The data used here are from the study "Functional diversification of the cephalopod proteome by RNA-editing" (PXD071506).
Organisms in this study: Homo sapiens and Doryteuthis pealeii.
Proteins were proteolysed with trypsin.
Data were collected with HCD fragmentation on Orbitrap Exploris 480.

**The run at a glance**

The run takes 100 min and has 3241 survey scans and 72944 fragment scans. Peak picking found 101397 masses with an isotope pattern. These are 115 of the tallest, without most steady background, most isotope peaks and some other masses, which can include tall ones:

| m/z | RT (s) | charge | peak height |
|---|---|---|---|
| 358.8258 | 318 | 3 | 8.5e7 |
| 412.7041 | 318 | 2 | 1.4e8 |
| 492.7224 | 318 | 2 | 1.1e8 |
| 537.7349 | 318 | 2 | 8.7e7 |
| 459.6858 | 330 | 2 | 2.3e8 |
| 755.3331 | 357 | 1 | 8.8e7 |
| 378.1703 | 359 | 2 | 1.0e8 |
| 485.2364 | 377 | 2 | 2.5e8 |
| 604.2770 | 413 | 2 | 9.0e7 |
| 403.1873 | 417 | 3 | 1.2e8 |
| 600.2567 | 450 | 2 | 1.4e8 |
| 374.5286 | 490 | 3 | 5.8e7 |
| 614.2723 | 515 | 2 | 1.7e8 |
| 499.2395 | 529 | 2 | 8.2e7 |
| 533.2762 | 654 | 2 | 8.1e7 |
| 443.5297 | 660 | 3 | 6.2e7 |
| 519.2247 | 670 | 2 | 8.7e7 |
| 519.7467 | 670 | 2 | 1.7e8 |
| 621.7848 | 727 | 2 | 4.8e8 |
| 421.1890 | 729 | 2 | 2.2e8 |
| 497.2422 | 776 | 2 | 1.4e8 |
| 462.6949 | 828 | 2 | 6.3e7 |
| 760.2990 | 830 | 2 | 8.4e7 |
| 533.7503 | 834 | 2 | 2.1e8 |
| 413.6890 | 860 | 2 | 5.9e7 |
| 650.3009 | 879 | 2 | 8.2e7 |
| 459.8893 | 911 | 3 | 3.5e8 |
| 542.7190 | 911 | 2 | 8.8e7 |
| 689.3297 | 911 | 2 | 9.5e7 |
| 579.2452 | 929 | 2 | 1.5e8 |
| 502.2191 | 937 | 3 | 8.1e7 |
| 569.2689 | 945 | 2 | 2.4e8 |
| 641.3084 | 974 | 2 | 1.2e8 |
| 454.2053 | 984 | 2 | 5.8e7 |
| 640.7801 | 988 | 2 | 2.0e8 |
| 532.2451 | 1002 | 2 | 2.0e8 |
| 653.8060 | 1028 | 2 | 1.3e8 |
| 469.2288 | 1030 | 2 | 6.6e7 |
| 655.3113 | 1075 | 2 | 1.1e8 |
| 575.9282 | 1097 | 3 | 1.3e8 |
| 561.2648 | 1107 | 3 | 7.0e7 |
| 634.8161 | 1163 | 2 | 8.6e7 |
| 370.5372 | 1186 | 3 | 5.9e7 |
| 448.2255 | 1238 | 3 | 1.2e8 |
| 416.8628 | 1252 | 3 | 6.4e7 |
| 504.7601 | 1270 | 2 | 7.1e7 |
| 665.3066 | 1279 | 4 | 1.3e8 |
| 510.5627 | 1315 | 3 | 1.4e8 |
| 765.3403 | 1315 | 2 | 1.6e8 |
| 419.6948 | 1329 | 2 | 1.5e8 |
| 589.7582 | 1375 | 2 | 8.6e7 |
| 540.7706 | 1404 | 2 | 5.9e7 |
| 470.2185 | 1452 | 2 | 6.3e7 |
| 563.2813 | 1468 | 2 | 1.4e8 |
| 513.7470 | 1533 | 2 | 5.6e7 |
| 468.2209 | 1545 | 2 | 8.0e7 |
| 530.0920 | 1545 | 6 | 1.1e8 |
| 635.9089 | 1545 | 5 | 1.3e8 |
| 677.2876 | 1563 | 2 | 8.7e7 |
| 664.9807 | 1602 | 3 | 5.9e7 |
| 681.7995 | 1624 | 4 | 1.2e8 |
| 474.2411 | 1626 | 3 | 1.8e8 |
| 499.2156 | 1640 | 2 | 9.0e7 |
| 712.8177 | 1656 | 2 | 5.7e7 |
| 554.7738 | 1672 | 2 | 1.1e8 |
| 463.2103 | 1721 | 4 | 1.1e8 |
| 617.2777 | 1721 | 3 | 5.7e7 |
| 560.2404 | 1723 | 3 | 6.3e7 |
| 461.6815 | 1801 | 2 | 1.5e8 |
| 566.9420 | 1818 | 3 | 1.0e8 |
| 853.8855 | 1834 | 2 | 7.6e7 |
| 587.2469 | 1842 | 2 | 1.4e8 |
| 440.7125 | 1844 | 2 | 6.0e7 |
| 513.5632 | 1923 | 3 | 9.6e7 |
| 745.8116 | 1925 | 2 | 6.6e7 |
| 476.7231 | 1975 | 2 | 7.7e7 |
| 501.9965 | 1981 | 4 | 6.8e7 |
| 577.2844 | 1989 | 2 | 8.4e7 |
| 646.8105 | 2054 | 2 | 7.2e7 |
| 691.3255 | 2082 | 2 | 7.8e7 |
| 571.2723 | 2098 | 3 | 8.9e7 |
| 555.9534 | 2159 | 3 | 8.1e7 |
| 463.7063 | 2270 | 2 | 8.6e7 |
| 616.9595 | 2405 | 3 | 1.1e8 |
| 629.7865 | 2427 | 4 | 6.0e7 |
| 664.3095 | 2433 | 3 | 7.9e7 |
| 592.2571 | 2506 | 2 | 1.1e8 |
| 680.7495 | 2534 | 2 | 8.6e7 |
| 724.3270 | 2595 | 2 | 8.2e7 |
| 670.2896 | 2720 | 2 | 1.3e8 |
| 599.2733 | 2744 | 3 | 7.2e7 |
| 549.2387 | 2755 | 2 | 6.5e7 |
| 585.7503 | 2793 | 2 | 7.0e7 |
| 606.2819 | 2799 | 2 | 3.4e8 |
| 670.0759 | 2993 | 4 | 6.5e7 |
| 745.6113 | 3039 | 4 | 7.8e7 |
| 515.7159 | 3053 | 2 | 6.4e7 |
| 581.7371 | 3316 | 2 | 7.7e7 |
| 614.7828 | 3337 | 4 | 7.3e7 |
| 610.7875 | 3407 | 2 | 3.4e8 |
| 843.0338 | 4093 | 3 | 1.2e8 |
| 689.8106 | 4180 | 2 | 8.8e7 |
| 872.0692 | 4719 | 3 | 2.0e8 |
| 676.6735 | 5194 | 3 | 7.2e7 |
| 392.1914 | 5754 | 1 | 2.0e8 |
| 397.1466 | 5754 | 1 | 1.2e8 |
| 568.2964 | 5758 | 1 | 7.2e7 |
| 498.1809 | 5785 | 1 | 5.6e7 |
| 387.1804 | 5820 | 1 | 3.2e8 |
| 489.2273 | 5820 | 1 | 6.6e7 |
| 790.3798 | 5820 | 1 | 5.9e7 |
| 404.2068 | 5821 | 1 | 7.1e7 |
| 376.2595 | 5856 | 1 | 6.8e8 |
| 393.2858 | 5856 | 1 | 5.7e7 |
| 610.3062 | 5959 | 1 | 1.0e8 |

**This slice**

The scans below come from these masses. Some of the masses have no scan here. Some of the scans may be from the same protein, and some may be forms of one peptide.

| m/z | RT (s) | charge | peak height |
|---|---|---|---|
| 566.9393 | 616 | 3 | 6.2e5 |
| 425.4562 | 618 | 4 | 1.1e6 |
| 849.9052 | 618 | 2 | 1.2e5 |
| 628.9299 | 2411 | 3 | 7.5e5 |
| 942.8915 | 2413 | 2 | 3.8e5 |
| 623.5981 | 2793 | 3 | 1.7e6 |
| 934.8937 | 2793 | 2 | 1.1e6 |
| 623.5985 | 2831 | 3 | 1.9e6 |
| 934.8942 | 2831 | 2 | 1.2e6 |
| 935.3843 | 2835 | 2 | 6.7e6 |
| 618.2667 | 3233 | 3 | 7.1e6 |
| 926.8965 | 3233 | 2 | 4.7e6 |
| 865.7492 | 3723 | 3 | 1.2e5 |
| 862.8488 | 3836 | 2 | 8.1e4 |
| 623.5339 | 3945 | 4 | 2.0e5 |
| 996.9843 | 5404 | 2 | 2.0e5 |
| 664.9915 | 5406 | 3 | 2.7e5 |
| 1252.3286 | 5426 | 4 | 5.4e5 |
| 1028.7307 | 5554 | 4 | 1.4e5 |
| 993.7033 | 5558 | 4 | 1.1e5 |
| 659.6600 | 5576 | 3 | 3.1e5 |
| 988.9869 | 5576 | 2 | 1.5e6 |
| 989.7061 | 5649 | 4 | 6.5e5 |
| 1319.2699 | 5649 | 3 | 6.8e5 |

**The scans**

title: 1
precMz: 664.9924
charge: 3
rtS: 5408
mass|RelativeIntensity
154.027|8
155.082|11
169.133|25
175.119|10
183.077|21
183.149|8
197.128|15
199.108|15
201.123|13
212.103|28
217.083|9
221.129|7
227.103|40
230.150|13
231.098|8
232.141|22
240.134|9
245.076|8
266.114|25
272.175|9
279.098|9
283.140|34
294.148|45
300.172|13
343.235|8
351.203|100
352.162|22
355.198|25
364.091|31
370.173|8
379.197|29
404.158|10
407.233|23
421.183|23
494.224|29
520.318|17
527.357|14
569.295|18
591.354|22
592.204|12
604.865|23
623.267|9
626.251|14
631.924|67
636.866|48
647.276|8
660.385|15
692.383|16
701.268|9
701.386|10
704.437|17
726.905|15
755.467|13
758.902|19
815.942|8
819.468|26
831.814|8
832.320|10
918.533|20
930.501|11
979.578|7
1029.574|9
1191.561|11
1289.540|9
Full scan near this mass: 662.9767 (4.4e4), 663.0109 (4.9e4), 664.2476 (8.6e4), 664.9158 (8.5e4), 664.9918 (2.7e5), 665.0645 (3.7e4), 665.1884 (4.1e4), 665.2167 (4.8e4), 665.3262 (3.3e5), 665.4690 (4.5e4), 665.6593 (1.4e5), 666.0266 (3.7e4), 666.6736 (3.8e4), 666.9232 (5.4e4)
Fragment matches:
- a2+, 155.082
- b2+, 183.077
- y2-CH4SO+, 230.150
- b3-H3PO4+, 266.114
- y2+, 294.148
- y3-CH4SO+, 343.235
- internal-PEK, 355.198
- b3+, 364.091
- b4-H3PO4+, 379.197
- y3+, 407.233
- b5-H3PO4+, 494.224
- y4+, 520.318
- y5-CH4SO+, 527.357
- internal-PEKVD, 569.295
- y5+, 591.354
- b5+, 592.204
- y11-CH4SO++, 604.865
- b6-H3PO4+, 623.267
- y11++, 636.866
- y12-H2O++, 692.383
- y12++, 701.386
- y6+, 704.437
- y13-CH4SO++, 726.905
- y7-CH4SO+, 755.467
- y13++, 758.902
- y7+, 819.468
- y8+, 918.533
- b11-H3PO4+, 1191.561
- b11+, 1289.540
Peptide matches:
1. (-17.03)-QAT(+79.97)LDEPEKVDLALIM(+15.99)K, firm

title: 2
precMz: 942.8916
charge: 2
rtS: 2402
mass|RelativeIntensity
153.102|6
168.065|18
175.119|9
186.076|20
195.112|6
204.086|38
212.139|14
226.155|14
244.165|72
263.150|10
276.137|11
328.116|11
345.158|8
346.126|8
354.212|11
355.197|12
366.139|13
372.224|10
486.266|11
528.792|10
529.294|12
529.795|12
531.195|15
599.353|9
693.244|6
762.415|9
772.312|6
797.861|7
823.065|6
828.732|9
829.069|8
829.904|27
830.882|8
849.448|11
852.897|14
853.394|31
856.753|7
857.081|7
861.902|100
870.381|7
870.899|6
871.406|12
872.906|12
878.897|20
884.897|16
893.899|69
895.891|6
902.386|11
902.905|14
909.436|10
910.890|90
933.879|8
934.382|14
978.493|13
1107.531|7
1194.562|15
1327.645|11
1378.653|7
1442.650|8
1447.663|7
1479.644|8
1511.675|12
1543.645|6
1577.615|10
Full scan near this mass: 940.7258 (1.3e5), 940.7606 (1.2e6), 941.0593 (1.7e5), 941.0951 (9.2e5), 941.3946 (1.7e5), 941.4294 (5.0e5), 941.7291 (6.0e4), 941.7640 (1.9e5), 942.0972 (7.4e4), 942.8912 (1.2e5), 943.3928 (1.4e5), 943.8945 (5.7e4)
Fragment matches:
- b2-CH4SO+, 212.139
- y2-H2O+, 226.155
- y2+, 244.165
- b2+, 276.137
- internal-SEE-H2O, 328.116
- b3-H3PO4+, 345.158
- internal-SEE, 346.126
- y3-H2O+, 354.212
- y3-NH3+, 355.197
- y3+, 372.224
- y4+, 486.266
- y5+, 599.353
- y6+, 762.415
- y7+, 849.448
- precursor-H3PO4++, 893.899
- precursor-CH4SO++, 910.890
- precursor-H2O++, 933.879
- precursor-NH3++, 934.382
- y8+, 978.493
- y9+, 1107.531
- y10+, 1194.562
- y12-CH4SO+, 1378.653
- y12+, 1442.650
- y13-H3PO4+, 1511.675
- b13-H3PO4+, 1543.645
- b13-CH4SO+, 1577.615
Peptide matches:
1. KM(+15.99)S(+79.97)TM(+15.99)SEESYLNQPK, good

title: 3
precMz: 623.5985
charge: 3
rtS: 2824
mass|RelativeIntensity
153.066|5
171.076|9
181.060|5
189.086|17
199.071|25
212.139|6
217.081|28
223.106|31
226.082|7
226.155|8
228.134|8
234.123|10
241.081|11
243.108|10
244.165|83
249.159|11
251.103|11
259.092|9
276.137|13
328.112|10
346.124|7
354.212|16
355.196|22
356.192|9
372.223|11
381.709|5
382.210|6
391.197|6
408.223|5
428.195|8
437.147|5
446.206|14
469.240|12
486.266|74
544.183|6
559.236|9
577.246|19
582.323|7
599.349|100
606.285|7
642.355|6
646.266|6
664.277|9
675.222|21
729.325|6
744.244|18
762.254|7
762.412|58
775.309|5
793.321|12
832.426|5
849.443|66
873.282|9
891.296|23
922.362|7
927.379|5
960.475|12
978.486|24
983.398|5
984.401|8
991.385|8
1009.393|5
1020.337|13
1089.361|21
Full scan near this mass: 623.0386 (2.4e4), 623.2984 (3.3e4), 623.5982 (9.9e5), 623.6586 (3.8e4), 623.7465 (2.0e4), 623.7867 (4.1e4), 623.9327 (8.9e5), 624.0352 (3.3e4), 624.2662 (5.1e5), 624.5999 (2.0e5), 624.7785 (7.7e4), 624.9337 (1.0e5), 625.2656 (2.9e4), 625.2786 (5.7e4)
Against scan 2, this peptide measures about 15.99 Da lighter. Shared peaks include that scan's b2+, y2+, y3+, y4+, y5+, y6+, y7+ and y8+.
Fragment matches:
- internal-SE-CO, 189.086
- internal-SE-H2O, 199.071
- b2-CH4SO+, 212.139
- internal-SE, 217.081
- internal-SY-CO, 223.106
- y2-H2O+, 226.155
- internal-LN, 228.134
- internal-EE-H2O, 241.081
- internal-NQ, 243.108
- y2+, 244.165
- internal-SY, 251.103
- internal-EE, 259.092
- b2+, 276.137
- internal-SEE-H2O, 328.112
- internal-SEE, 346.124
- y3-H2O+, 354.212
- y3-NH3+, 355.196
- internal-LNQ, 356.192
- y3+, 372.223
- y6++, 381.709
- internal-YLN, 391.197
- b7-H2O++, 437.147
- b4-H3PO4+, 446.206
- y4-NH3+, 469.240
- y4+, 486.266
- b4+, 544.183
- b5-H3PO4+, 577.246
- y5-NH3+, 582.323
- y5+, 599.349
- b6-H3PO4+, 664.277
- b5+, 675.222
- b6-H2O+, 744.244
- b6+, 762.254
- y6+, 762.412
- b7-H3PO4+, 793.321
- y7+, 849.443
- b7-H2O+, 873.282
- b7+, 891.296
- b8-H3PO4+, 922.362
- y8-H2O+, 960.475
- y8+, 978.486
- b9-H3PO4+, 1009.393
- b8+, 1020.337
- b9-H2O+, 1089.361
Peptide matches:
1. KM(+15.99)S(+79.97)TMSEESYLNQPK, good
2. KM(+15.99)ST(+79.97)MSEESYLNQPK, speculative
The doubt is over which residue is modified.

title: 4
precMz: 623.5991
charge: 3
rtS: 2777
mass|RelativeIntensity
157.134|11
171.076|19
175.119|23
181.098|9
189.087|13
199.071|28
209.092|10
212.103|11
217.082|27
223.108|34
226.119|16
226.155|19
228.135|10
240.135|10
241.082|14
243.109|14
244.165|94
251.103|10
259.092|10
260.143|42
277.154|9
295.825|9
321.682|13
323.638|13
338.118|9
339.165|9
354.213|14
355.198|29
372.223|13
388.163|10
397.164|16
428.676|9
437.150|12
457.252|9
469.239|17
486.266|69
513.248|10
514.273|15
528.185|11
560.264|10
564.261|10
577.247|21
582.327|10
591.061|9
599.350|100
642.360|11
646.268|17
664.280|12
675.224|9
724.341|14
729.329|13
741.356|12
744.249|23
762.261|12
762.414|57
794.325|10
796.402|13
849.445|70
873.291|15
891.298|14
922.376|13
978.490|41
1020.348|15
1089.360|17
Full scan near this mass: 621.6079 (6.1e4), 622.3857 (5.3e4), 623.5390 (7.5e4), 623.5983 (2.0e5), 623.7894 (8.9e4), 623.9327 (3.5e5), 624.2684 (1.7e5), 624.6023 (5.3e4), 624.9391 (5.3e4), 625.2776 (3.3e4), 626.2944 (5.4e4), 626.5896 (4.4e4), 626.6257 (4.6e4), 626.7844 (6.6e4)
Same precursor as scan 3. A modification may sit on another residue here, which would move the fragments between the two sites. The peaks in common include scan 3's b8+, y2+, y3+, y4+, y5+, y6+, y7+ and y8+.
Fragment matches:
- internal-SE-CO, 189.087
- internal-SE-H2O, 199.071
- internal-SE, 217.082
- internal-SY-CO, 223.108
- internal-QP, 226.119
- y2-H2O+, 226.155
- internal-LN, 228.135
- internal-EE-H2O, 241.082
- internal-NQ, 243.109
- y2+, 244.165
- internal-SY, 251.103
- internal-EE, 259.092
- b2+, 260.143
- internal-YL, 277.154
- b5++, 338.118
- y3-H2O+, 354.213
- y3-NH3+, 355.198
- y3+, 372.223
- b7-H3PO4++, 397.164
- b7-H2O++, 437.150
- y4-NH3+, 469.239
- y4+, 486.266
- b4+, 528.185
- b5-H3PO4+, 577.247
- y5-NH3+, 582.327
- y5+, 599.350
- b6-H3PO4+, 664.280
- b5+, 675.224
- b6-H2O+, 744.249
- b6+, 762.261
- y6+, 762.414
- y7+, 849.445
- b7-H2O+, 873.291
- b7+, 891.298
- y8+, 978.490
- b8+, 1020.348
- b9-H2O+, 1089.360
Peptide matches:
1. KMS(+79.97)TM(+15.99)SEESYLNQPK, fair
2. KMST(+79.97)M(+15.99)SEESYLNQPK, speculative
3. KM(+15.99)S(+79.97)TMSEESYLNQPK, speculative
The doubt is over which residue is modified.

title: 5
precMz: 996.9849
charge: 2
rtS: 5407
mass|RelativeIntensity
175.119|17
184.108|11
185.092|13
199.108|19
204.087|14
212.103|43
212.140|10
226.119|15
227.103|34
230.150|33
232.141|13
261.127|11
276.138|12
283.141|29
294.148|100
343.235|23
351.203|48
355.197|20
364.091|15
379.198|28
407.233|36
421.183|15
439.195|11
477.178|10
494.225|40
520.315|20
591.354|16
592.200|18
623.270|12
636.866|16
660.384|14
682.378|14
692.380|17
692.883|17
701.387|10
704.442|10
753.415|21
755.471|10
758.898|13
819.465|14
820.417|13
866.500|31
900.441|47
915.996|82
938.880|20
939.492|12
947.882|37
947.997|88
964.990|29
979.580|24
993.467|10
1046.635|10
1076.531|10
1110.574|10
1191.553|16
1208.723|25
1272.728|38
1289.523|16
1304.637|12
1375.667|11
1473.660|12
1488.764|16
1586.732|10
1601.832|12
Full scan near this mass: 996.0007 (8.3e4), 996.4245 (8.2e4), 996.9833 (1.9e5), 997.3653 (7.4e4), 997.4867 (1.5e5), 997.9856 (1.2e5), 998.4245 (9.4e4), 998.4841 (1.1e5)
Same neutral mass as scan 1, in a different charge state and at about the same time. Recurring here: that scan's y3+, y4+, y5+, y6+, y7+, y11++, y12++ and y13++.
Fragment matches:
- internal-EP-CO, 199.108
- internal-EP, 227.103
- y2-CH4SO+, 230.150
- internal-IM(+15.99), 261.127
- y2-H2O+, 276.138
- y2+, 294.148
- y3-CH4SO+, 343.235
- internal-PEK, 355.197
- b3+, 364.091
- b4-H3PO4+, 379.198
- y3+, 407.233
- b4+, 477.178
- b5-H3PO4+, 494.225
- y4+, 520.315
- y5+, 591.354
- b5+, 592.200
- b6-H3PO4+, 623.270
- y11++, 636.866
- internal-PEKVDL, 682.378
- y12-H2O++, 692.380
- y12-NH3++, 692.883
- y12++, 701.387
- y6+, 704.442
- y7-CH4SO+, 755.471
- y13++, 758.898
- y7+, 819.465
- precursor-H3PO4++, 947.997
- precursor-CH4SO++, 964.990
- y9+, 1046.635
- b10-H3PO4+, 1076.531
- b11-H3PO4+, 1191.553
- y11-CH4SO+, 1208.723
- y11+, 1272.728
- b11+, 1289.523
- b12-H3PO4+, 1304.637
- b13-H3PO4+, 1375.667
- b13+, 1473.660
- b14-H3PO4+, 1488.764
- b14+, 1586.732
- b15-H3PO4+, 1601.832
Peptide matches:
1. (-17.03)-QAT(+79.97)LDEPEKVDLALIM(+15.99)K, firm

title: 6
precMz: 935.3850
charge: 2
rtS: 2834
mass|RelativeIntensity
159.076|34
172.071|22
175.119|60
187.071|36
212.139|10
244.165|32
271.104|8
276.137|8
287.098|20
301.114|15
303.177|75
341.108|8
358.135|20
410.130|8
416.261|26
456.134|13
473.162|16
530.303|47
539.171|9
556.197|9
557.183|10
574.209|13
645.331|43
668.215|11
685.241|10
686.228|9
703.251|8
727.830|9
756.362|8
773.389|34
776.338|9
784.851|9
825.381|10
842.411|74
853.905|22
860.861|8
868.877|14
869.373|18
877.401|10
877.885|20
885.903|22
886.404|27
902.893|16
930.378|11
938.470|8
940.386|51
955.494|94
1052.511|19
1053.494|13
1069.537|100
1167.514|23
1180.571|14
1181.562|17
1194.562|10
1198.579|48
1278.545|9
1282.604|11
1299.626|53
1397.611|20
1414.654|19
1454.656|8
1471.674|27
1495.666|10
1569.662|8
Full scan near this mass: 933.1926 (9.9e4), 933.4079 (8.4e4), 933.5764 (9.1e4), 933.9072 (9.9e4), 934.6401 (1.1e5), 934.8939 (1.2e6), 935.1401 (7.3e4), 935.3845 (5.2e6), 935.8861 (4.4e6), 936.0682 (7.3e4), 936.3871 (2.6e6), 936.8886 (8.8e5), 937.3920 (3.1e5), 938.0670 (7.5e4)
Fragment matches: none made
Peptide matches: no peptide assigned

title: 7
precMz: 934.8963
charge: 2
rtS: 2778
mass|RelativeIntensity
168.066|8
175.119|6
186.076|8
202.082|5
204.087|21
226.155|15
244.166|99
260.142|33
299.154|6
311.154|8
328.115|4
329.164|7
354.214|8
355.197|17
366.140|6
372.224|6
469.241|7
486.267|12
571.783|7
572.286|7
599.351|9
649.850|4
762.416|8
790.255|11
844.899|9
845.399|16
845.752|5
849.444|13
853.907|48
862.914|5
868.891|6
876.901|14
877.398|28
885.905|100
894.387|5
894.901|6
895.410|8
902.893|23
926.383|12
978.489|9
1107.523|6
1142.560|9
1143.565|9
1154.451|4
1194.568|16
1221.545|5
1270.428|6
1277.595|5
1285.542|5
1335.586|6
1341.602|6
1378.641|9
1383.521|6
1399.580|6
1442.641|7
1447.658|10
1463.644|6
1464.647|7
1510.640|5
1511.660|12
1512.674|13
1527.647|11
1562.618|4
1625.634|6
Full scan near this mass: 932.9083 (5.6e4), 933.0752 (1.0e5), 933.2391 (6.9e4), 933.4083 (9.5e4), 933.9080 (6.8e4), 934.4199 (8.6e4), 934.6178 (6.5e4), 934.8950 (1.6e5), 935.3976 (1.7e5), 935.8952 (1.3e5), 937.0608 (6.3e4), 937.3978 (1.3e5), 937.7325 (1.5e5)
Same neutral mass as scan 3, in a different charge state. A modification may sit on another residue here, which would move the fragments between the two sites. Shared peaks include scan 3's y2+, y3+, y4+, y5+, y6+, y7+ and y8+.
Fragment matches:
- y2-H2O+, 226.155
- y2+, 244.166
- b2+, 260.142
- b3-H3PO4+, 329.164
- y3-H2O+, 354.214
- y3-NH3+, 355.197
- y3+, 372.224
- y4-NH3+, 469.241
- y4+, 486.267
- y5+, 599.351
- y6+, 762.416
- y7+, 849.444
- precursor-H3PO4++, 885.905
- precursor-CH4SO++, 902.893
- precursor-NH3++, 926.383
- y8+, 978.489
- y9+, 1107.523
- y10+, 1194.568
- b10+, 1270.428
- y11-CH4SO+, 1277.595
- b11-H3PO4+, 1285.542
- y11+, 1341.602
- y12-CH4SO+, 1378.641
- b11+, 1383.521
- b12-H3PO4+, 1399.580
- y12+, 1442.641
- y13-H3PO4+, 1511.660
- y13-H3PO4+ M+1, 1512.674
- b13-H3PO4+, 1527.647
- b13+, 1625.634
Peptide matches:
1. KMS(+79.97)TM(+15.99)SEESYLNQPK, good

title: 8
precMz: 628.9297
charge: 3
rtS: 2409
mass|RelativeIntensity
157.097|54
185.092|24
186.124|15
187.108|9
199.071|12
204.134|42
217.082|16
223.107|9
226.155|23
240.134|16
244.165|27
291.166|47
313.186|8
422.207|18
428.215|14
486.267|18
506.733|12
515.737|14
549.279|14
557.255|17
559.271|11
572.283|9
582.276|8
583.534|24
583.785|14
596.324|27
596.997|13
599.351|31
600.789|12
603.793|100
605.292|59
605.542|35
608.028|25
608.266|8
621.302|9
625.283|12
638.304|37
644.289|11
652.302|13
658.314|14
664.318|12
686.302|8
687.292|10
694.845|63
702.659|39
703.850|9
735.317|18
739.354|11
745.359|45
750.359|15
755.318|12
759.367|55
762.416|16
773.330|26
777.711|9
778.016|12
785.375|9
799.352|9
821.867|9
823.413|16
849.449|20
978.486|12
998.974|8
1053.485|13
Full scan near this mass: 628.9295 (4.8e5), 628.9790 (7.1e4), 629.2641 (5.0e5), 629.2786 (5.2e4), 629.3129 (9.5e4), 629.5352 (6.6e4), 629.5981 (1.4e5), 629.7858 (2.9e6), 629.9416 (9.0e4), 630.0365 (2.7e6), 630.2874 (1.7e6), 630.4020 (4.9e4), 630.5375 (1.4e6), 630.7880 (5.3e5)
Fragment matches:
- y2-H2O+, 226.155
- y2+, 244.165
- y4+, 486.267
- y5+, 599.351
- y6+, 762.416
- y7+, 849.449
- y8+, 978.486
Peptide matches:
1. KM(+15.99)STM(+15.99)S(+79.97)EESYLNQPK, tentative
2. KM(+15.99)S(+79.97)TM(+15.99)SEESYLNQPK, speculative
3. KM(+15.99)ST(+79.97)M(+15.99)SEESYLNQPK, speculative
The doubt is over which residue is modified.

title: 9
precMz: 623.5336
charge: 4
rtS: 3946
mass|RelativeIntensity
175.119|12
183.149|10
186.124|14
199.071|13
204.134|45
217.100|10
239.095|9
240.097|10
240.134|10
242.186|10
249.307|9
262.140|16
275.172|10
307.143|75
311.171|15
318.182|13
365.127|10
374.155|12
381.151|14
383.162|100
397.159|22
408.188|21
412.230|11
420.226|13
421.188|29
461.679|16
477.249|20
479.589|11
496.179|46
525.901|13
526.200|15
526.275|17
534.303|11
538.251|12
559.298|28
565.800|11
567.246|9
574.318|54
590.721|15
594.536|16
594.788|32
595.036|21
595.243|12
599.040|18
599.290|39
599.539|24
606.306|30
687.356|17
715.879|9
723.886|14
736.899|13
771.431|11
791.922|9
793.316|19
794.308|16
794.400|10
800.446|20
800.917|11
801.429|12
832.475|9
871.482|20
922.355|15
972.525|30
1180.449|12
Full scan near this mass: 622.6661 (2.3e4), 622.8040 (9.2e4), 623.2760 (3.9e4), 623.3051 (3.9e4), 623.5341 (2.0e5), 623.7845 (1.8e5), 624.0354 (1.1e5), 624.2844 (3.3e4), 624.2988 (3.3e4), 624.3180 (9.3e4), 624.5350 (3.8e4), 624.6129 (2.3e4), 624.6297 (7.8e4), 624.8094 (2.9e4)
Fragment matches:
- y2+, 275.172
- b4+, 381.151
- b8-H3PO4++, 397.159
- y3+, 412.230
- b9-H3PO4++, 461.679
- b5+, 496.179
- b10-H3PO4++, 526.200
- internal-LQFH, 526.275
- y4+, 559.298
- b11-H3PO4++, 590.721
- b6+, 595.243
- precursor-H3PO4++++, 599.040
- precursor-H3PO4++++ M+1, 599.290
- precursor-H3PO4++++ M+2, 599.539
- y5+, 687.356
- y13-H2O++, 791.922
- b8-H3PO4+, 793.316
- y6+, 800.446
- y13++, 800.917
- y7+, 871.482
- b9-H3PO4+, 922.355
- y8+, 972.525
- b11-H3PO4+, 1180.449
Peptide matches:
1. HGGEDVS(+79.97)EEEELKTALQFHQK, firm

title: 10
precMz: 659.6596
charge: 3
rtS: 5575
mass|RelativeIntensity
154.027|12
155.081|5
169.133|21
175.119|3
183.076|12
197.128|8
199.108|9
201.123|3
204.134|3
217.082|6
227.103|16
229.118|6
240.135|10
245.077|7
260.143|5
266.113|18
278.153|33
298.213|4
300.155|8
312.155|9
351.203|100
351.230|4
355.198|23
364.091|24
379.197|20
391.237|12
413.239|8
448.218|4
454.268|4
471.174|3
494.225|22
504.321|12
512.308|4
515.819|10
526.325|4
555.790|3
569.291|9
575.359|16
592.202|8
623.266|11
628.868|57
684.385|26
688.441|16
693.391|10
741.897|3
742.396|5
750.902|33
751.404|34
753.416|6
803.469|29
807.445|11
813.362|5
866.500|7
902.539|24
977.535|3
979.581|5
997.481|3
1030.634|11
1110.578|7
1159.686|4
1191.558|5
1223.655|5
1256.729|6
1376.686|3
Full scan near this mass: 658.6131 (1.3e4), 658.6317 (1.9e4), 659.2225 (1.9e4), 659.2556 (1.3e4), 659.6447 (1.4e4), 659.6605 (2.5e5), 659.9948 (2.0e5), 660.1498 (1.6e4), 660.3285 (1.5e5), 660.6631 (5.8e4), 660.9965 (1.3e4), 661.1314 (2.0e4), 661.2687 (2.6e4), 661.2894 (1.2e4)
Against scan 5, the neutral mass is about 16.00 Da lighter. Recurring here: that scan's b3+ and b5+. Shifted by that mass: that scan's y2+ to 278.153, y3+ to 391.237, y4+ to 504.321, y5+ to 575.359, y6+ to 688.441.
Fragment matches:
- a2+, 155.081
- b2+, 183.076
- internal-EP-CO, 199.108
- internal-LD-CO, 201.123
- internal-DE-CO, 217.082
- internal-EP, 227.103
- internal-LD, 229.118
- internal-DE, 245.077
- y2-H2O+, 260.143
- b3-H3PO4+, 266.113
- y2+, 278.153
- internal-LAL, 298.213
- internal-DLA, 300.155
- internal-PEK, 355.198
- b3+, 364.091
- b4-H3PO4+, 379.197
- y3+, 391.237
- internal-DLAL, 413.239
- internal-PEKV, 454.268
- internal-DEPE, 471.174
- b5-H3PO4+, 494.225
- y4+, 504.321
- y9++, 515.819
- internal-PEKVD, 569.291
- y5+, 575.359
- b5+, 592.202
- b6-H3PO4+, 623.266
- y11++, 628.868
- y12-H2O++, 684.385
- y6+, 688.441
- y12++, 693.391
- y13-H2O++, 741.897
- y13-NH3++, 742.396
- y13++, 750.902
- y13++ M+1, 751.404
- y7+, 803.469
- y14++, 807.445
- y8+, 902.539
- y9+, 1030.634
- y10+, 1159.686
- b11-H3PO4+, 1191.558
- y11+, 1256.729
Peptide matches:
1. (-17.03)-QAT(+79.97)LDEPEKVDLALIMK, firm

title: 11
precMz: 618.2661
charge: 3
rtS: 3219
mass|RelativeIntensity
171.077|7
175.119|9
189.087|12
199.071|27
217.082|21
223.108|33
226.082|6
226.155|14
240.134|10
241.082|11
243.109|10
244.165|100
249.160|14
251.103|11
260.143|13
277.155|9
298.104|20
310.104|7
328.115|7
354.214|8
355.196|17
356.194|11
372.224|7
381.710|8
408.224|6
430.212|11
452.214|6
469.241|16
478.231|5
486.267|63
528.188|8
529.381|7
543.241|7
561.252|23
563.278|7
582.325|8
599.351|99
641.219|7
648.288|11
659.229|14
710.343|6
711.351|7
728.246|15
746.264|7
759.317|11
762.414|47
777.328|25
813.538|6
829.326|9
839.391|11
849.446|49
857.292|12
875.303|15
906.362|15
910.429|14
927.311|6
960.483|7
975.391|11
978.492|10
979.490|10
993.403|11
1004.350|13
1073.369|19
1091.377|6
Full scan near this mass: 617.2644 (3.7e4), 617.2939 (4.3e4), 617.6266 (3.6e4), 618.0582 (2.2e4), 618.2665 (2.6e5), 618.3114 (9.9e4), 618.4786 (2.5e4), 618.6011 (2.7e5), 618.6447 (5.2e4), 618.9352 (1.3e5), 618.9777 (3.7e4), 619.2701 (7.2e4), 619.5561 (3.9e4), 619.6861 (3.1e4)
Relative to scan 3, this peptide measures about 16.00 Da lighter. Shared peaks include scan 3's y2+, y3+, y4+, y5+, y6+, y6++, y7+ and y8+. Moved by the same mass: scan 3's b2+ to 260.143, b4+ to 528.188, b5+ to 659.229, b6+ to 746.264, b7+ to 875.303.
Fragment matches:
- internal-SE-CO, 189.087
- internal-SE-H2O, 199.071
- internal-SE, 217.082
- internal-SY-CO, 223.108
- y2-H2O+, 226.155
- internal-NQ, 243.109
- y2+, 244.165
- internal-YL-CO, 249.160
- internal-SY, 251.103
- b2+, 260.143
- internal-YL, 277.155
- y3-H2O+, 354.214
- y3-NH3+, 355.196
- internal-LNQ, 356.194
- y3+, 372.224
- y6++, 381.710
- b4-H3PO4+, 430.212
- y4-NH3+, 469.241
- internal-SYLN, 478.231
- y4+, 486.267
- b4+, 528.188
- b5-H3PO4+, 561.252
- y5-NH3+, 582.325
- y5+, 599.351
- b5-H2O+, 641.219
- b6-H3PO4+, 648.288
- b5+, 659.229
- b6-H2O+, 728.246
- b6+, 746.264
- y6+, 762.414
- b7-H3PO4+, 777.328
- y7+, 849.446
- b7-H2O+, 857.292
- b7+, 875.303
- b8-H3PO4+, 906.362
- y8-H2O+, 960.483
- y8+, 978.492
- y8+ M+1, 979.490
- b9-H3PO4+, 993.403
- b8+, 1004.350
- b9-H2O+, 1073.369
- b9+, 1091.377
Peptide matches:
1. KMS(+79.97)TMSEESYLNQPK, good
2. KMST(+79.97)MSEESYLNQPK, speculative
The doubt is over which residue is modified.

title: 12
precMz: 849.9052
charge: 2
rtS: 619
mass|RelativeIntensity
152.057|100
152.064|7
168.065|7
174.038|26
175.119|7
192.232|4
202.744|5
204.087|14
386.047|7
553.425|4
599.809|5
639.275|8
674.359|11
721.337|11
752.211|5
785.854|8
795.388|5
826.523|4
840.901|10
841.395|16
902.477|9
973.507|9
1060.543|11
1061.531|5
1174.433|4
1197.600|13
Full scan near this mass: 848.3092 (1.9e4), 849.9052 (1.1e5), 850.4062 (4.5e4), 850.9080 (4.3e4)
Fragment matches:
- y1+, 175.119
- b5+, 639.275
- y5+, 674.359
- y12++, 721.337
- y13++, 785.854
- precursor-H2O++, 840.901
- precursor-NH3++, 841.395
- y7+, 902.477
- y8+, 973.507
- y9+, 1060.543
- y10+, 1197.600
Peptide matches:
1. KEEDHSALDNQKER, firm

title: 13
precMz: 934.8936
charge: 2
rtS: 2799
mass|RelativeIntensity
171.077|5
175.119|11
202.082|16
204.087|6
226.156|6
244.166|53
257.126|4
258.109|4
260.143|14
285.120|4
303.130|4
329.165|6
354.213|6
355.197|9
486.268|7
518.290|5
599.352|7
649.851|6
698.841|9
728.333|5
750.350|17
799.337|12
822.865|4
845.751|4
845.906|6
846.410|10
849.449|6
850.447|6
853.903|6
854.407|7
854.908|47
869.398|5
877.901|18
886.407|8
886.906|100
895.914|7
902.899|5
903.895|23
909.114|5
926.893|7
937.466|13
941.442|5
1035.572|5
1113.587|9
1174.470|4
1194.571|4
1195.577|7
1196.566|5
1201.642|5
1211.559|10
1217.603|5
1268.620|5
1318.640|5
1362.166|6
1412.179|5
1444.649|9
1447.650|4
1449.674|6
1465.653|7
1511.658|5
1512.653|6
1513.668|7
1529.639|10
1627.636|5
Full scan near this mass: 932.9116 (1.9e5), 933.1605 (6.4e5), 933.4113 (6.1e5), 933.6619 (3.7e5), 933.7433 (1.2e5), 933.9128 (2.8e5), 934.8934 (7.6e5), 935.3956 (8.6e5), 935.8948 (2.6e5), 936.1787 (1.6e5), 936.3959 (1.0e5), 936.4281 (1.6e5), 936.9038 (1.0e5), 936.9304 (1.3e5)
The same neutral mass as scan 3, at another charge and at about the same time. A modification may sit on another residue here, which would move the fragments between the two sites. Shared peaks include that scan's y2+, y4+, y5+ and y7+.
Fragment matches:
- y2-H2O+, 226.156
- y2+, 244.166
- b2+, 260.143
- b3-H3PO4+, 329.165
- y3-H2O+, 354.213
- y3-NH3+, 355.197
- y4+, 486.268
- y5+, 599.352
- y7+, 849.449
- y7+ M+1, 850.447
- precursor-CH4SO++, 902.899
- y10+, 1194.571
- y13-H3PO4+, 1511.658
- y13-H3PO4+ M+1, 1512.653
- y13-H3PO4+ M+2, 1513.668
Peptide matches:
1. KMS(+79.97)TM(+15.99)SEESYLNQPK, fair
2. KMST(+79.97)M(+15.99)SEESYLNQPK, speculative
3. KMSTM(+15.99)S(+79.97)EESYLNQPK, speculative
The doubt is over which residue is modified.

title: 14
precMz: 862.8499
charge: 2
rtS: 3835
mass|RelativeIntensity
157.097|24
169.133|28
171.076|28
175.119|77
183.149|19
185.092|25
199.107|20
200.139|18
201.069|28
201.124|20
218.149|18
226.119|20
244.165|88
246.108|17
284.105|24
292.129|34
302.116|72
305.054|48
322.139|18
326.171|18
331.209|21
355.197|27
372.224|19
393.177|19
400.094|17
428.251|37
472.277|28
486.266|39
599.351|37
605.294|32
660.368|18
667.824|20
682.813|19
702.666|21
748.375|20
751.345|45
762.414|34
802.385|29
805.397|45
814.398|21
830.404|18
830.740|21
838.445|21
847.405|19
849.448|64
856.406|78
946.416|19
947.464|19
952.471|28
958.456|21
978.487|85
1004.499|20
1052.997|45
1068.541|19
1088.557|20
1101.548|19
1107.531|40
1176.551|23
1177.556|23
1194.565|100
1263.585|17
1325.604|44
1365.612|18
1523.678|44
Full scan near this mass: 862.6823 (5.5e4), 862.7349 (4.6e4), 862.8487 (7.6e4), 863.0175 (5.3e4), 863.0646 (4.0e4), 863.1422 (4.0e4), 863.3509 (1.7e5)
Relative to scan 11, the neutral mass is about 128.09 Da lighter. The peaks in common include that scan's y2+, y3+, y4+, y5+, y6+, y7+ and y8+. Moved by the same mass: that scan's b4+ to 400.094 (b3+ here).
Fragment matches:
- b2-H3PO4+, 201.069
- y2+, 244.165
- b3-H3PO4+, 302.116
- y3-NH3+, 355.197
- y3+, 372.224
- b3+, 400.094
- y4+, 486.266
- y5+, 599.351
- y6+, 762.414
- y7+, 849.448
- y8+, 978.487
- y9+, 1107.531
- y10-H2O+, 1176.551
- y10-H2O+ M+1, 1177.556
- y10+, 1194.565
- y11+, 1325.604
Peptide matches:
1. MS(+79.97)TMSEESYLNQPK, firm

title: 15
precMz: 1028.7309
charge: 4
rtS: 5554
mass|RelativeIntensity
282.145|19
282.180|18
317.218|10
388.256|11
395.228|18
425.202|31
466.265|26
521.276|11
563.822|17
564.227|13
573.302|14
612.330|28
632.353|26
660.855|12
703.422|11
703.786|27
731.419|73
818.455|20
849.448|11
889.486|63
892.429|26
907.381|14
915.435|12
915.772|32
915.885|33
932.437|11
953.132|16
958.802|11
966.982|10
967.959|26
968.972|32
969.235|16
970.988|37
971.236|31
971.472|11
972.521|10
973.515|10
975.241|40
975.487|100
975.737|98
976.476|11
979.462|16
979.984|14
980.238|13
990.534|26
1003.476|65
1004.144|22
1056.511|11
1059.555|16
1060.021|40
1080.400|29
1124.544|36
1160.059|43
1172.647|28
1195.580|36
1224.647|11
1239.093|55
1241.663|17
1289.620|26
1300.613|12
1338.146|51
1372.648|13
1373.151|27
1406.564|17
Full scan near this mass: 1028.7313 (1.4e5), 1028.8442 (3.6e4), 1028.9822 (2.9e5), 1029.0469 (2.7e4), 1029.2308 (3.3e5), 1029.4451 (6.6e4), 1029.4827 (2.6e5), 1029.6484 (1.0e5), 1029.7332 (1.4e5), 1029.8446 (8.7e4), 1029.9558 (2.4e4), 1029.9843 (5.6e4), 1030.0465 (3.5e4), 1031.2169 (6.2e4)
Fragment matches:
- y3+, 317.218
- y4+, 388.256
- b5+, 632.353
- a6+, 703.422
- b6+, 731.419
- b7+, 818.455
- y9+, 849.448
- b8+, 889.486
- y26+++, 892.429
- y17++, 932.437
- y18++, 967.959
- b9-H2O+, 972.521
- b9-NH3+, 973.515
- b9+, 990.534
- y19++, 1003.476
- b10-H3PO4+, 1059.555
- y20++, 1060.021
- y21++, 1124.544
- y22++, 1160.059
- b11-H3PO4+, 1172.647
- y23++, 1195.580
- y24++, 1239.093
- y25++, 1289.620
- y26++, 1338.146
- b25-H2O++, 1372.648
- b25-H2O++ M+1, 1373.151
Peptide matches:
1. RFQSLVSATS(+79.97)LS(+79.97)PTSAAEIAAELDRDEQESSGVMAAVK, good

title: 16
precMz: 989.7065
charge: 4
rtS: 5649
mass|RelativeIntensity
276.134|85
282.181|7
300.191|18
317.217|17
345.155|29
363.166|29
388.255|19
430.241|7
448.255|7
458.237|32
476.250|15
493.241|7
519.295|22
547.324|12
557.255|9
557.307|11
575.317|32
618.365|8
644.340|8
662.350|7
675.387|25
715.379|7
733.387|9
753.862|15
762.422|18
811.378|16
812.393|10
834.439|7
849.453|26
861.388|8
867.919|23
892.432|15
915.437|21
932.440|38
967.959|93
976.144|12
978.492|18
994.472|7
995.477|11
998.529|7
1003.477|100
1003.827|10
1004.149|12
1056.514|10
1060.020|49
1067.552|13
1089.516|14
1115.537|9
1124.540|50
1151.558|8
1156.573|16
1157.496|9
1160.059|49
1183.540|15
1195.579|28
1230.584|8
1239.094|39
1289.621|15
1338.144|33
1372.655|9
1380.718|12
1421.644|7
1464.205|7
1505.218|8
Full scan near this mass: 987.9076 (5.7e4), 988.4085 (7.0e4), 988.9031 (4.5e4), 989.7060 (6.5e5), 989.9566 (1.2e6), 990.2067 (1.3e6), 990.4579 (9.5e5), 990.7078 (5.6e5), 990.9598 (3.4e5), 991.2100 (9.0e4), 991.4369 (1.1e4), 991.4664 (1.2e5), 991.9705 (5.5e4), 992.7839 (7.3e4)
Relative to scan 15, the neutral mass is about 156.10 Da lighter. The peaks in common include scan 15's y20++, y21++, y22++, y23++, y24++, y25++, y26++ and y26+++. Moved by the same mass: that scan's b5+ to 476.250 (b4+ here), b6+ to 575.317 (b5+ here), b7+ to 662.350 (b6+ here), b8+ to 733.387 (b7+ here), b9+ to 834.439 (b8+ here).
Fragment matches:
- b2+, 276.134
- y3-NH3+, 300.191
- y3+, 317.217
- b3-H2O+, 345.155
- b3+, 363.166
- y4+, 388.255
- a4+, 448.255
- b4-H2O+, 458.237
- b4+, 476.250
- y5+, 519.295
- a5+, 547.324
- internal-PTSAAE, 557.255
- b5-H2O+, 557.307
- b5+, 575.317
- y6+, 618.365
- b6-H2O+, 644.340
- b6+, 662.350
- y7+, 675.387
- b7-H2O+, 715.379
- b7+, 733.387
- y14++, 753.862
- y8+, 762.422
- y15++, 811.378
- b8+, 834.439
- y9+, 849.453
- y16++, 867.919
- y26+++, 892.432
- y17++, 932.440
- y18++, 967.959
- y10+, 978.492
- y19-H2O++, 994.472
- y19++, 1003.477
- y20++, 1060.020
- y11-NH3+, 1089.516
- y21-H2O++, 1115.537
- y21++, 1124.540
- y22++, 1160.059
- b11-H3PO4+, 1183.540
- y23++, 1195.579
- y24-NH3++, 1230.584
- y24++, 1239.094
- y25++, 1289.621
- y26++, 1338.144
- y27-H3PO4++, 1372.655
- y27++, 1421.644
Peptide matches:
1. FQSLVSATS(+79.97)LS(+79.97)PTSAAEIAAELDRDEQESSGVMAAVK, good
2. FQSLVSAT(+79.97)SLS(+79.97)PTSAAEIAAELDRDEQESSGVMAAVK, speculative
The doubt is over which residue is modified.

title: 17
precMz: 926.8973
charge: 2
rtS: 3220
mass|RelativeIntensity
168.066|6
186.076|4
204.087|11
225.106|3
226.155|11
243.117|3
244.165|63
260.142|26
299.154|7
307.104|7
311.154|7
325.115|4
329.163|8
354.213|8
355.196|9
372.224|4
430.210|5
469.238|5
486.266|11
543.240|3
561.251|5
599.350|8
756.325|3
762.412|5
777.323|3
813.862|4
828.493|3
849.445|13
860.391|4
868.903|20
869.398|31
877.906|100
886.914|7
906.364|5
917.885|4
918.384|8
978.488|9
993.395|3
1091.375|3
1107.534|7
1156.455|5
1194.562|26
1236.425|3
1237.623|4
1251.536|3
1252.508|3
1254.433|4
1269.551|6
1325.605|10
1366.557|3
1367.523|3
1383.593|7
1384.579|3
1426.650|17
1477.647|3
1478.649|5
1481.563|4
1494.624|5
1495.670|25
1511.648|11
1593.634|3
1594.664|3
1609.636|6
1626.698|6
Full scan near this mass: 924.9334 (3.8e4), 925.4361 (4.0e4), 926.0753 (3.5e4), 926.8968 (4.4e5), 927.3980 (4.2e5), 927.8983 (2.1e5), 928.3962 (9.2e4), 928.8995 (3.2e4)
The same neutral mass as scan 11, at another charge and at about the same time. Recurring here: that scan's b9+, y2+, y3+, y4+, y5+, y6+, y7+ and y8+.
Fragment matches:
- y2-H2O+, 226.155
- b2-NH3+, 243.117
- y2+, 244.165
- b2+, 260.142
- b3-H3PO4+, 329.163
- y3-H2O+, 354.213
- y3-NH3+, 355.196
- y3+, 372.224
- b4-H3PO4+, 430.210
- y4-NH3+, 469.238
- y4+, 486.266
- b5-H3PO4+, 561.251
- y5+, 599.350
- b13-H3PO4++, 756.325
- y6+, 762.412
- b7-H3PO4+, 777.323
- y14-H3PO4++, 813.862
- y7+, 849.445
- precursor-H3PO4++, 877.906
- b8-H3PO4+, 906.364
- precursor-H2O++, 917.885
- precursor-NH3++, 918.384
- y8+, 978.488
- b9-H3PO4+, 993.395
- b9+, 1091.375
- y9+, 1107.534
- b10-H3PO4+, 1156.455
- y10+, 1194.562
- b10-H2O+, 1236.425
- b10+, 1254.433
- b11-H3PO4+, 1269.551
- y11+, 1325.605
- b11+, 1367.523
- b12-H3PO4+, 1383.593
- y12+, 1426.650
- b12+, 1481.563
- y13-H3PO4+, 1495.670
- b13-H3PO4+, 1511.648
- y13+, 1593.634
- b13+, 1609.636
- y14-H3PO4+, 1626.698
Peptide matches:
1. KMS(+79.97)TMSEESYLNQPK, firm

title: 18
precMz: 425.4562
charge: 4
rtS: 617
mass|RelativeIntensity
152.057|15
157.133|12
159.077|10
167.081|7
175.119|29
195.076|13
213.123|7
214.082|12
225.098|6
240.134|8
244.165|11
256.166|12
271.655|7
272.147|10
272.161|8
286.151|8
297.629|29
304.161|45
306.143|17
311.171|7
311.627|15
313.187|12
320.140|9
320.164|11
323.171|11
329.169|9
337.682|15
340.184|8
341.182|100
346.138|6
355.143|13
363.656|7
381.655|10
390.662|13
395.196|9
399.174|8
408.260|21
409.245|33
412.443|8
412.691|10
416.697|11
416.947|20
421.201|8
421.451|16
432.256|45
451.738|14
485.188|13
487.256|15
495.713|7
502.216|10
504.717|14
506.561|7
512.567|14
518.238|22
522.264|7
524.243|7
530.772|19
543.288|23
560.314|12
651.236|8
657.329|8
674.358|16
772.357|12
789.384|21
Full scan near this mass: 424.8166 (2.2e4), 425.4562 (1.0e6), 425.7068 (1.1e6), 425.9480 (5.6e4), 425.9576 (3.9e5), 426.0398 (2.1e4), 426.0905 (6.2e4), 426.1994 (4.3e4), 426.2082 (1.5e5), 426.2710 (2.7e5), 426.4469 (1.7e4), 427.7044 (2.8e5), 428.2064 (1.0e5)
Fragment matches:
- internal-SA, 159.077
- y1+, 175.119
- internal-HS, 225.098
- b2-H2O+, 240.134
- y4-H2O++, 271.655
- y4-NH3++, 272.147
- internal-SAL, 272.161
- y2-H2O+, 286.151
- y2+, 304.161
- b5-NH3++, 311.627
- b5++, 320.140
- y5-NH3++, 329.169
- y5++, 337.682
- b6-NH3++, 355.143
- b6++, 363.656
- b7-NH3++, 390.662
- y6++, 395.196
- b7++, 399.174
- precursor-NH3++++, 421.201
- y3+, 432.256
- y7++, 451.738
- b4-NH3+, 485.188
- y8++, 487.256
- b4+, 502.216
- b9-NH3++, 504.717
- y9-NH3++, 522.264
- y13+++, 524.243
- y9++, 530.772
- y4-NH3+, 543.288
- y4+, 560.314
- y5-NH3+, 657.329
- y5+, 674.358
- y6-NH3+, 772.357
- y6+, 789.384
Peptide matches:
1. KEEDHSALDNQKER, firm

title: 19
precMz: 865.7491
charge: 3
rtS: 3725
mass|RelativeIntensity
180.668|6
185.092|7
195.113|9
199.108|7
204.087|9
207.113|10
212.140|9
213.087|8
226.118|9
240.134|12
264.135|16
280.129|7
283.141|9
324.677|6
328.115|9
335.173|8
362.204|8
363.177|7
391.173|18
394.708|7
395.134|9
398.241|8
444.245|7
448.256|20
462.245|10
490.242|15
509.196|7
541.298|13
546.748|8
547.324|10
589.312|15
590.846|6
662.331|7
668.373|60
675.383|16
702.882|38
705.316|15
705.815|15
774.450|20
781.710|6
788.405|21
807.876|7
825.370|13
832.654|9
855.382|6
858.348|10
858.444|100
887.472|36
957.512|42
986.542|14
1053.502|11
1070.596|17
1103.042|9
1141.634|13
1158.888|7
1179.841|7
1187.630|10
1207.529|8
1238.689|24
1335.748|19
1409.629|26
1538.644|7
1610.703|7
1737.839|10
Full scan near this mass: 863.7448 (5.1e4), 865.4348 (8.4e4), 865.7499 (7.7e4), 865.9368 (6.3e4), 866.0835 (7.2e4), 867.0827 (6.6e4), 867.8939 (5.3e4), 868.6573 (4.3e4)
Fragment matches:
- a3+, 226.118
- internal-PDD, 328.115
- y4+, 362.204
- a4+, 363.177
- b4+, 391.173
- b8++, 394.708
- internal-VVAQ, 398.241
- b9++, 444.245
- a5+, 462.245
- b5+, 490.242
- b6+, 589.312
- y13++, 705.316
- y13++ M+1, 705.815
- b8+, 788.405
- y8+, 825.370
- b9+, 887.472
- b10+, 986.542
- y20++, 1053.502
- y21++, 1103.042
- y13+, 1409.629
- y14+, 1538.644
Peptide matches:
1. (-17.03)-QAAHVVAQVVAEPDDKEDQGYGTGK, good

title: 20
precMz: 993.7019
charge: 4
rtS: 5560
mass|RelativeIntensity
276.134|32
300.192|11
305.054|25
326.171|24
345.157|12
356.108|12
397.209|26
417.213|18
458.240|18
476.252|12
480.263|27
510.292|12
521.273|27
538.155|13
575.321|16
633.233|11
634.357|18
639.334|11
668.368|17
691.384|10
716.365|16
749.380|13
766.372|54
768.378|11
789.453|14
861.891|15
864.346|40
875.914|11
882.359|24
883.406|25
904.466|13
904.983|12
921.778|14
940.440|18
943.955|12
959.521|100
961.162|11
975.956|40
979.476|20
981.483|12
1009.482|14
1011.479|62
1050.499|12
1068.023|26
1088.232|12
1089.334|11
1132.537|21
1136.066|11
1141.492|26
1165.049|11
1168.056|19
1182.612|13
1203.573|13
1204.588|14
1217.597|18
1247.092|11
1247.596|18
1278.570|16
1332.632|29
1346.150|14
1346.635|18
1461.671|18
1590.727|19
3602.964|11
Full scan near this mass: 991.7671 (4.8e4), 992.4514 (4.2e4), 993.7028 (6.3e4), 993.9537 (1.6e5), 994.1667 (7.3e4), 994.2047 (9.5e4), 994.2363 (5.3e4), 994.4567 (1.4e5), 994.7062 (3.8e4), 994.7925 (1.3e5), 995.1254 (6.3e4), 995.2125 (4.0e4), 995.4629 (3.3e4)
Fragment matches:
- b2+, 276.134
- y3-NH3+, 300.192
- b3-H2O+, 345.157
- b4-H2O+, 458.240
- b4+, 476.252
- b5+, 575.321
- y6+, 634.357
- y7+, 691.384
- b7-NH3+, 716.365
- y16++, 875.914
- y17++, 940.440
- y18-CH4SO++, 943.955
- y18++, 975.956
- y19-CH4SO++, 979.476
- y19++, 1011.479
- y20++, 1068.023
- y21++, 1132.537
- y22-CH4SO++, 1136.066
- y22++, 1168.056
- y23++, 1203.573
- y24++, 1247.092
- y24++ M+1, 1247.596
- y26++, 1346.150
Peptide matches:
1. FQSLVSATS(+79.97)LS(+79.97)PTSAAEIAAELDRDEQESSGVM(+15.99)AAVK, tentative
2. FQSLVSAT(+79.97)SLS(+79.97)PTSAAEIAAELDRDEQESSGVM(+15.99)AAVK, speculative
3. FQSLVS(+79.97)ATSLS(+79.97)PTSAAEIAAELDRDEQESSGVM(+15.99)AAVK, speculative
4. FQSLVSAT(+79.97)S(+79.97)LSPTSAAEIAAELDRDEQESSGVM(+15.99)AAVK, speculative
The doubt is over which residue is modified.

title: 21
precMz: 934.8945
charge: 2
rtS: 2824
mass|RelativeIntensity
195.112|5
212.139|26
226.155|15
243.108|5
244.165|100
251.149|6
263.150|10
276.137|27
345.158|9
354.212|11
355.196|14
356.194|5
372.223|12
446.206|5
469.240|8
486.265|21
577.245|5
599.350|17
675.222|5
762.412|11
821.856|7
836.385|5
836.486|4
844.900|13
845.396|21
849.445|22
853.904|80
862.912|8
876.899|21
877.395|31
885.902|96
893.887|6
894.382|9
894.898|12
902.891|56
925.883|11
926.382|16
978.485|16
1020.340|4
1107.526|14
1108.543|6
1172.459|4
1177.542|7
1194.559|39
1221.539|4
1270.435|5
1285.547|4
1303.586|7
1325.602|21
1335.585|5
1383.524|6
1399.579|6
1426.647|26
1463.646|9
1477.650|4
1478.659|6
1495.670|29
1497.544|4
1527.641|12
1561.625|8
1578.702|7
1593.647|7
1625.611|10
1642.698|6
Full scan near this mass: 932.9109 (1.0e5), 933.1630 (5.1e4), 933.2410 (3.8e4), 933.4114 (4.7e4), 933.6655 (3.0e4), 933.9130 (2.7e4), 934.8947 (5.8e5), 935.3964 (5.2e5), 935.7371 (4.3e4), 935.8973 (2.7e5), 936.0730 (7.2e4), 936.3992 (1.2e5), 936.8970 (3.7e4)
Same neutral mass as scan 3, in a different charge state and at about the same time. Shared peaks include that scan's b8+, y2+, y3+, y4+, y5+, y6+, y7+ and y8+.
Fragment matches:
- b2-CH4SO+, 212.139
- y2-H2O+, 226.155
- internal-NQ, 243.108
- y2+, 244.165
- b2+, 276.137
- b3-H3PO4+, 345.158
- y3-H2O+, 354.212
- y3-NH3+, 355.196
- internal-LNQ, 356.194
- y3+, 372.223
- b4-H3PO4+, 446.206
- y4-NH3+, 469.240
- y4+, 486.265
- b5-H3PO4+, 577.245
- y5+, 599.350
- b5+, 675.222
- y6+, 762.412
- y14-H3PO4++, 821.856
- y7+, 849.445
- precursor-H3PO4++, 885.902
- precursor-CH4SO++, 902.891
- precursor-H2O++, 925.883
- precursor-NH3++, 926.382
- y8+, 978.485
- b8+, 1020.340
- y9+, 1107.526
- b10-H3PO4+, 1172.459
- y10-NH3+, 1177.542
- y10+, 1194.559
- b10+, 1270.435
- b11-H3PO4+, 1285.547
- y11+, 1325.602
- b11+, 1383.524
- b12-H3PO4+, 1399.579
- y12+, 1426.647
- y13-H3PO4+, 1495.670
- b13-H3PO4+, 1527.641
- b13-CH4SO+, 1561.625
- y13+, 1593.647
- b13+, 1625.611
- y14-H3PO4+, 1642.698
Peptide matches:
1. KM(+15.99)S(+79.97)TMSEESYLNQPK, firm

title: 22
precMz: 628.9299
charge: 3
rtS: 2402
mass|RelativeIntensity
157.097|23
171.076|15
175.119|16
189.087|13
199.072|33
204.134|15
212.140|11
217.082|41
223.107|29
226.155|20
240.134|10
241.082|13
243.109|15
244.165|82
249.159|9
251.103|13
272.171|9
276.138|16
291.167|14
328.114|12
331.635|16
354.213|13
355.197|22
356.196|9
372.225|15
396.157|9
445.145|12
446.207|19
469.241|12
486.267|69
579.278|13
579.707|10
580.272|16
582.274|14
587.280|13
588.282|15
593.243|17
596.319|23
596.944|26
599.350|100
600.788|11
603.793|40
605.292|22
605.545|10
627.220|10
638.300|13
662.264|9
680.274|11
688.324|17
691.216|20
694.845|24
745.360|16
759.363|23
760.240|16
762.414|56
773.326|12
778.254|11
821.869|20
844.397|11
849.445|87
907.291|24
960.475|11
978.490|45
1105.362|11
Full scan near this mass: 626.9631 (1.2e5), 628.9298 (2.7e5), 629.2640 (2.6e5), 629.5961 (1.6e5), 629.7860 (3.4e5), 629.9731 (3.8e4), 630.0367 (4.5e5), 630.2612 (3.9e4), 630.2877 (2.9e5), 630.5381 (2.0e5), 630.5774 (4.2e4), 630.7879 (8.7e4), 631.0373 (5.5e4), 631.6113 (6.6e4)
Same neutral mass as scan 2, in a different charge state and at about the same time. Recurring here: that scan's b2+, y2+, y3+, y4+, y5+, y6+, y7+ and y8+.
Fragment matches:
- internal-SE-CO, 189.087
- internal-SE-H2O, 199.072
- b2-CH4SO+, 212.140
- internal-SE, 217.082
- internal-SY-CO, 223.107
- y2-H2O+, 226.155
- internal-NQ, 243.109
- y2+, 244.165
- internal-SY, 251.103
- b2+, 276.138
- y3-H2O+, 354.213
- y3-NH3+, 355.197
- y3+, 372.225
- b7-H2O++, 445.145
- b4-H3PO4+, 446.207
- y4-NH3+, 469.241
- y4+, 486.267
- b5-H3PO4+, 593.243
- y5+, 599.350
- b5-CH4SO+, 627.220
- b6-H3PO4+, 680.274
- b5+, 691.216
- b6-H2O+, 760.240
- y6+, 762.414
- b6+, 778.254
- y7+, 849.445
- b7+, 907.291
- y8-H2O+, 960.475
- y8+, 978.490
- b9-H2O+, 1105.362
Peptide matches:
1. KM(+15.99)S(+79.97)TM(+15.99)SEESYLNQPK, fair
2. KM(+15.99)ST(+79.97)M(+15.99)SEESYLNQPK, speculative
The doubt is over which residue is modified.

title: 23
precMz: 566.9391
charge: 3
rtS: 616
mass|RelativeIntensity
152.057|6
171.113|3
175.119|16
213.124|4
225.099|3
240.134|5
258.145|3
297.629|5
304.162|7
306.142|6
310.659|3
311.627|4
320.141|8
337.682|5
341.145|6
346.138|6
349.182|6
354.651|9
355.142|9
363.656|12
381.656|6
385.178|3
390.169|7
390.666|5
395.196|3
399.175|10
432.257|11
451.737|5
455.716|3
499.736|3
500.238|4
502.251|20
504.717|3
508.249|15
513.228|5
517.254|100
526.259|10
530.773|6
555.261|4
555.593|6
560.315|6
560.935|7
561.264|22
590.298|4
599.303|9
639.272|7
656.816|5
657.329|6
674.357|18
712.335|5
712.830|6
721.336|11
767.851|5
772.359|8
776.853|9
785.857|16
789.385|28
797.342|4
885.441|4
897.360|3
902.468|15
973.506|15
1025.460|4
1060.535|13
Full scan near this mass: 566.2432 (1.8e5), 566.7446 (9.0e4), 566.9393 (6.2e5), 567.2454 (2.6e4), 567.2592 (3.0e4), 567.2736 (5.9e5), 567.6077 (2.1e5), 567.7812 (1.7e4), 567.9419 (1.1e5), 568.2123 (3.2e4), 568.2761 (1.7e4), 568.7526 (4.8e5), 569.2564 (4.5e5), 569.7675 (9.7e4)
Same neutral mass as scan 18, in a different charge state and at about the same time. Shared peaks include scan 18's y3+, y4+, y5+, y5++, y6+, y6++, y7++ and y9++.
Fragment matches:
- y1+, 175.119
- internal-HS, 225.099
- b2-H2O+, 240.134
- b2+, 258.145
- y2+, 304.162
- b5-NH3++, 311.627
- b5++, 320.141
- y5++, 337.682
- b6-H2O++, 354.651
- b6-NH3++, 355.142
- b6++, 363.656
- b7-H2O++, 390.169
- b7-NH3++, 390.666
- y6++, 395.196
- b7++, 399.175
- y3+, 432.257
- y7++, 451.737
- b8++, 455.716
- b9-NH3++, 504.717
- b9++, 513.228
- y9++, 530.773
- y4+, 560.315
- precursor-H2O+++, 560.935
- precursor-NH3+++, 561.264
- y10-H2O++, 590.298
- y10++, 599.303
- b5+, 639.272
- y11++, 656.816
- y5-NH3+, 657.329
- y5+, 674.357
- y12-H2O++, 712.335
- y12-NH3++, 712.830
- y12++, 721.336
- y6-NH3+, 772.359
- y13-H2O++, 776.853
- y13++, 785.857
- y6+, 789.385
- b7+, 797.342
- y7-NH3+, 885.441
- y7+, 902.468
- y8+, 973.506
- b9+, 1025.460
- y9+, 1060.535
Peptide matches:
1. KEEDHSALDNQKER, firm

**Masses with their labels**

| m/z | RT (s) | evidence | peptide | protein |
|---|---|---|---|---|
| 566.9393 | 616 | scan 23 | KEEDHSALDNQKER | MyoV |
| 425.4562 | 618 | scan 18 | KEEDHSALDNQKER | MyoV |
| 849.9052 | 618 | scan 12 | KEEDHSALDNQKER | MyoV |
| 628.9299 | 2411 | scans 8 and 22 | KM(+15.99)S(+79.97)TM(+15.99)SEESYLNQPK (site uncertain) | MyoV |
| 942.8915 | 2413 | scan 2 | KM(+15.99)S(+79.97)TM(+15.99)SEESYLNQPK | MyoV |
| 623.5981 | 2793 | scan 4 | KMS(+79.97)TM(+15.99)SEESYLNQPK (site uncertain) | MyoV |
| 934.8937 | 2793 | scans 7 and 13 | KMS(+79.97)TM(+15.99)SEESYLNQPK | MyoV |
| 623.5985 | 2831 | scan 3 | KM(+15.99)S(+79.97)TMSEESYLNQPK (site uncertain) | MyoV |
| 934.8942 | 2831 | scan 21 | KM(+15.99)S(+79.97)TMSEESYLNQPK | MyoV |
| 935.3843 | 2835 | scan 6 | unknown | - |
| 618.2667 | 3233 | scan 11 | KMS(+79.97)TMSEESYLNQPK (site uncertain) | MyoV |
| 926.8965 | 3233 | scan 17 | KMS(+79.97)TMSEESYLNQPK | MyoV |
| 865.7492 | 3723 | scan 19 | (-17.03)-QAAHVVAQVVAEPDDKEDQGYGTGK | MyoV |
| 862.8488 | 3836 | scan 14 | MS(+79.97)TMSEESYLNQPK | MyoV |
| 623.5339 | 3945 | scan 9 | HGGEDVS(+79.97)EEEELKTALQFHQK | MyoV |
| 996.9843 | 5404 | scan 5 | (-17.03)-QAT(+79.97)LDEPEKVDLALIM(+15.99)K | MyoV |
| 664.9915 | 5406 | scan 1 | (-17.03)-QAT(+79.97)LDEPEKVDLALIM(+15.99)K | MyoV |
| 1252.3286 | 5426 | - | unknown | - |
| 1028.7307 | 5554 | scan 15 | RFQSLVSATS(+79.97)LS(+79.97)PTSAAEIAAELDRDEQESSGVMAAVK | MyoV |
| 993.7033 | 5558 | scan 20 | FQSLVSATS(+79.97)LS(+79.97)PTSAAEIAAELDRDEQESSGVM(+15.99)AAVK (only a guess) | MyoV, if the peptide is right |
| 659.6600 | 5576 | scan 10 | (-17.03)-QAT(+79.97)LDEPEKVDLALIMK | MyoV |
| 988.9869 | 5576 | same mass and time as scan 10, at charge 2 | (-17.03)-QAT(+79.97)LDEPEKVDLALIMK | MyoV |
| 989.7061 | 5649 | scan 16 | FQSLVSATS(+79.97)LS(+79.97)PTSAAEIAAELDRDEQESSGVMAAVK (site uncertain) | MyoV |
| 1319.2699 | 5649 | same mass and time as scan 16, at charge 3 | FQSLVSATS(+79.97)LS(+79.97)PTSAAEIAAELDRDEQESSGVMAAVK (site uncertain) | MyoV |

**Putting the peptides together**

- Scans 1, 2, 3, 4, 5, 7, 8, 9, 10, 11, 12, 13, 14, 15, 16, 17, 18, 19, 21, 22 and 23: 8 peptides of Myosin heavy chain V (MyoV, Q9U487, Doryteuthis pealeii). These scans cover residues 600-614, 1039-1052, 1120-1144, 1162-1178, 1295-1315 and 1426-1463 of its 1849 residues. Scan 20 may belong here too.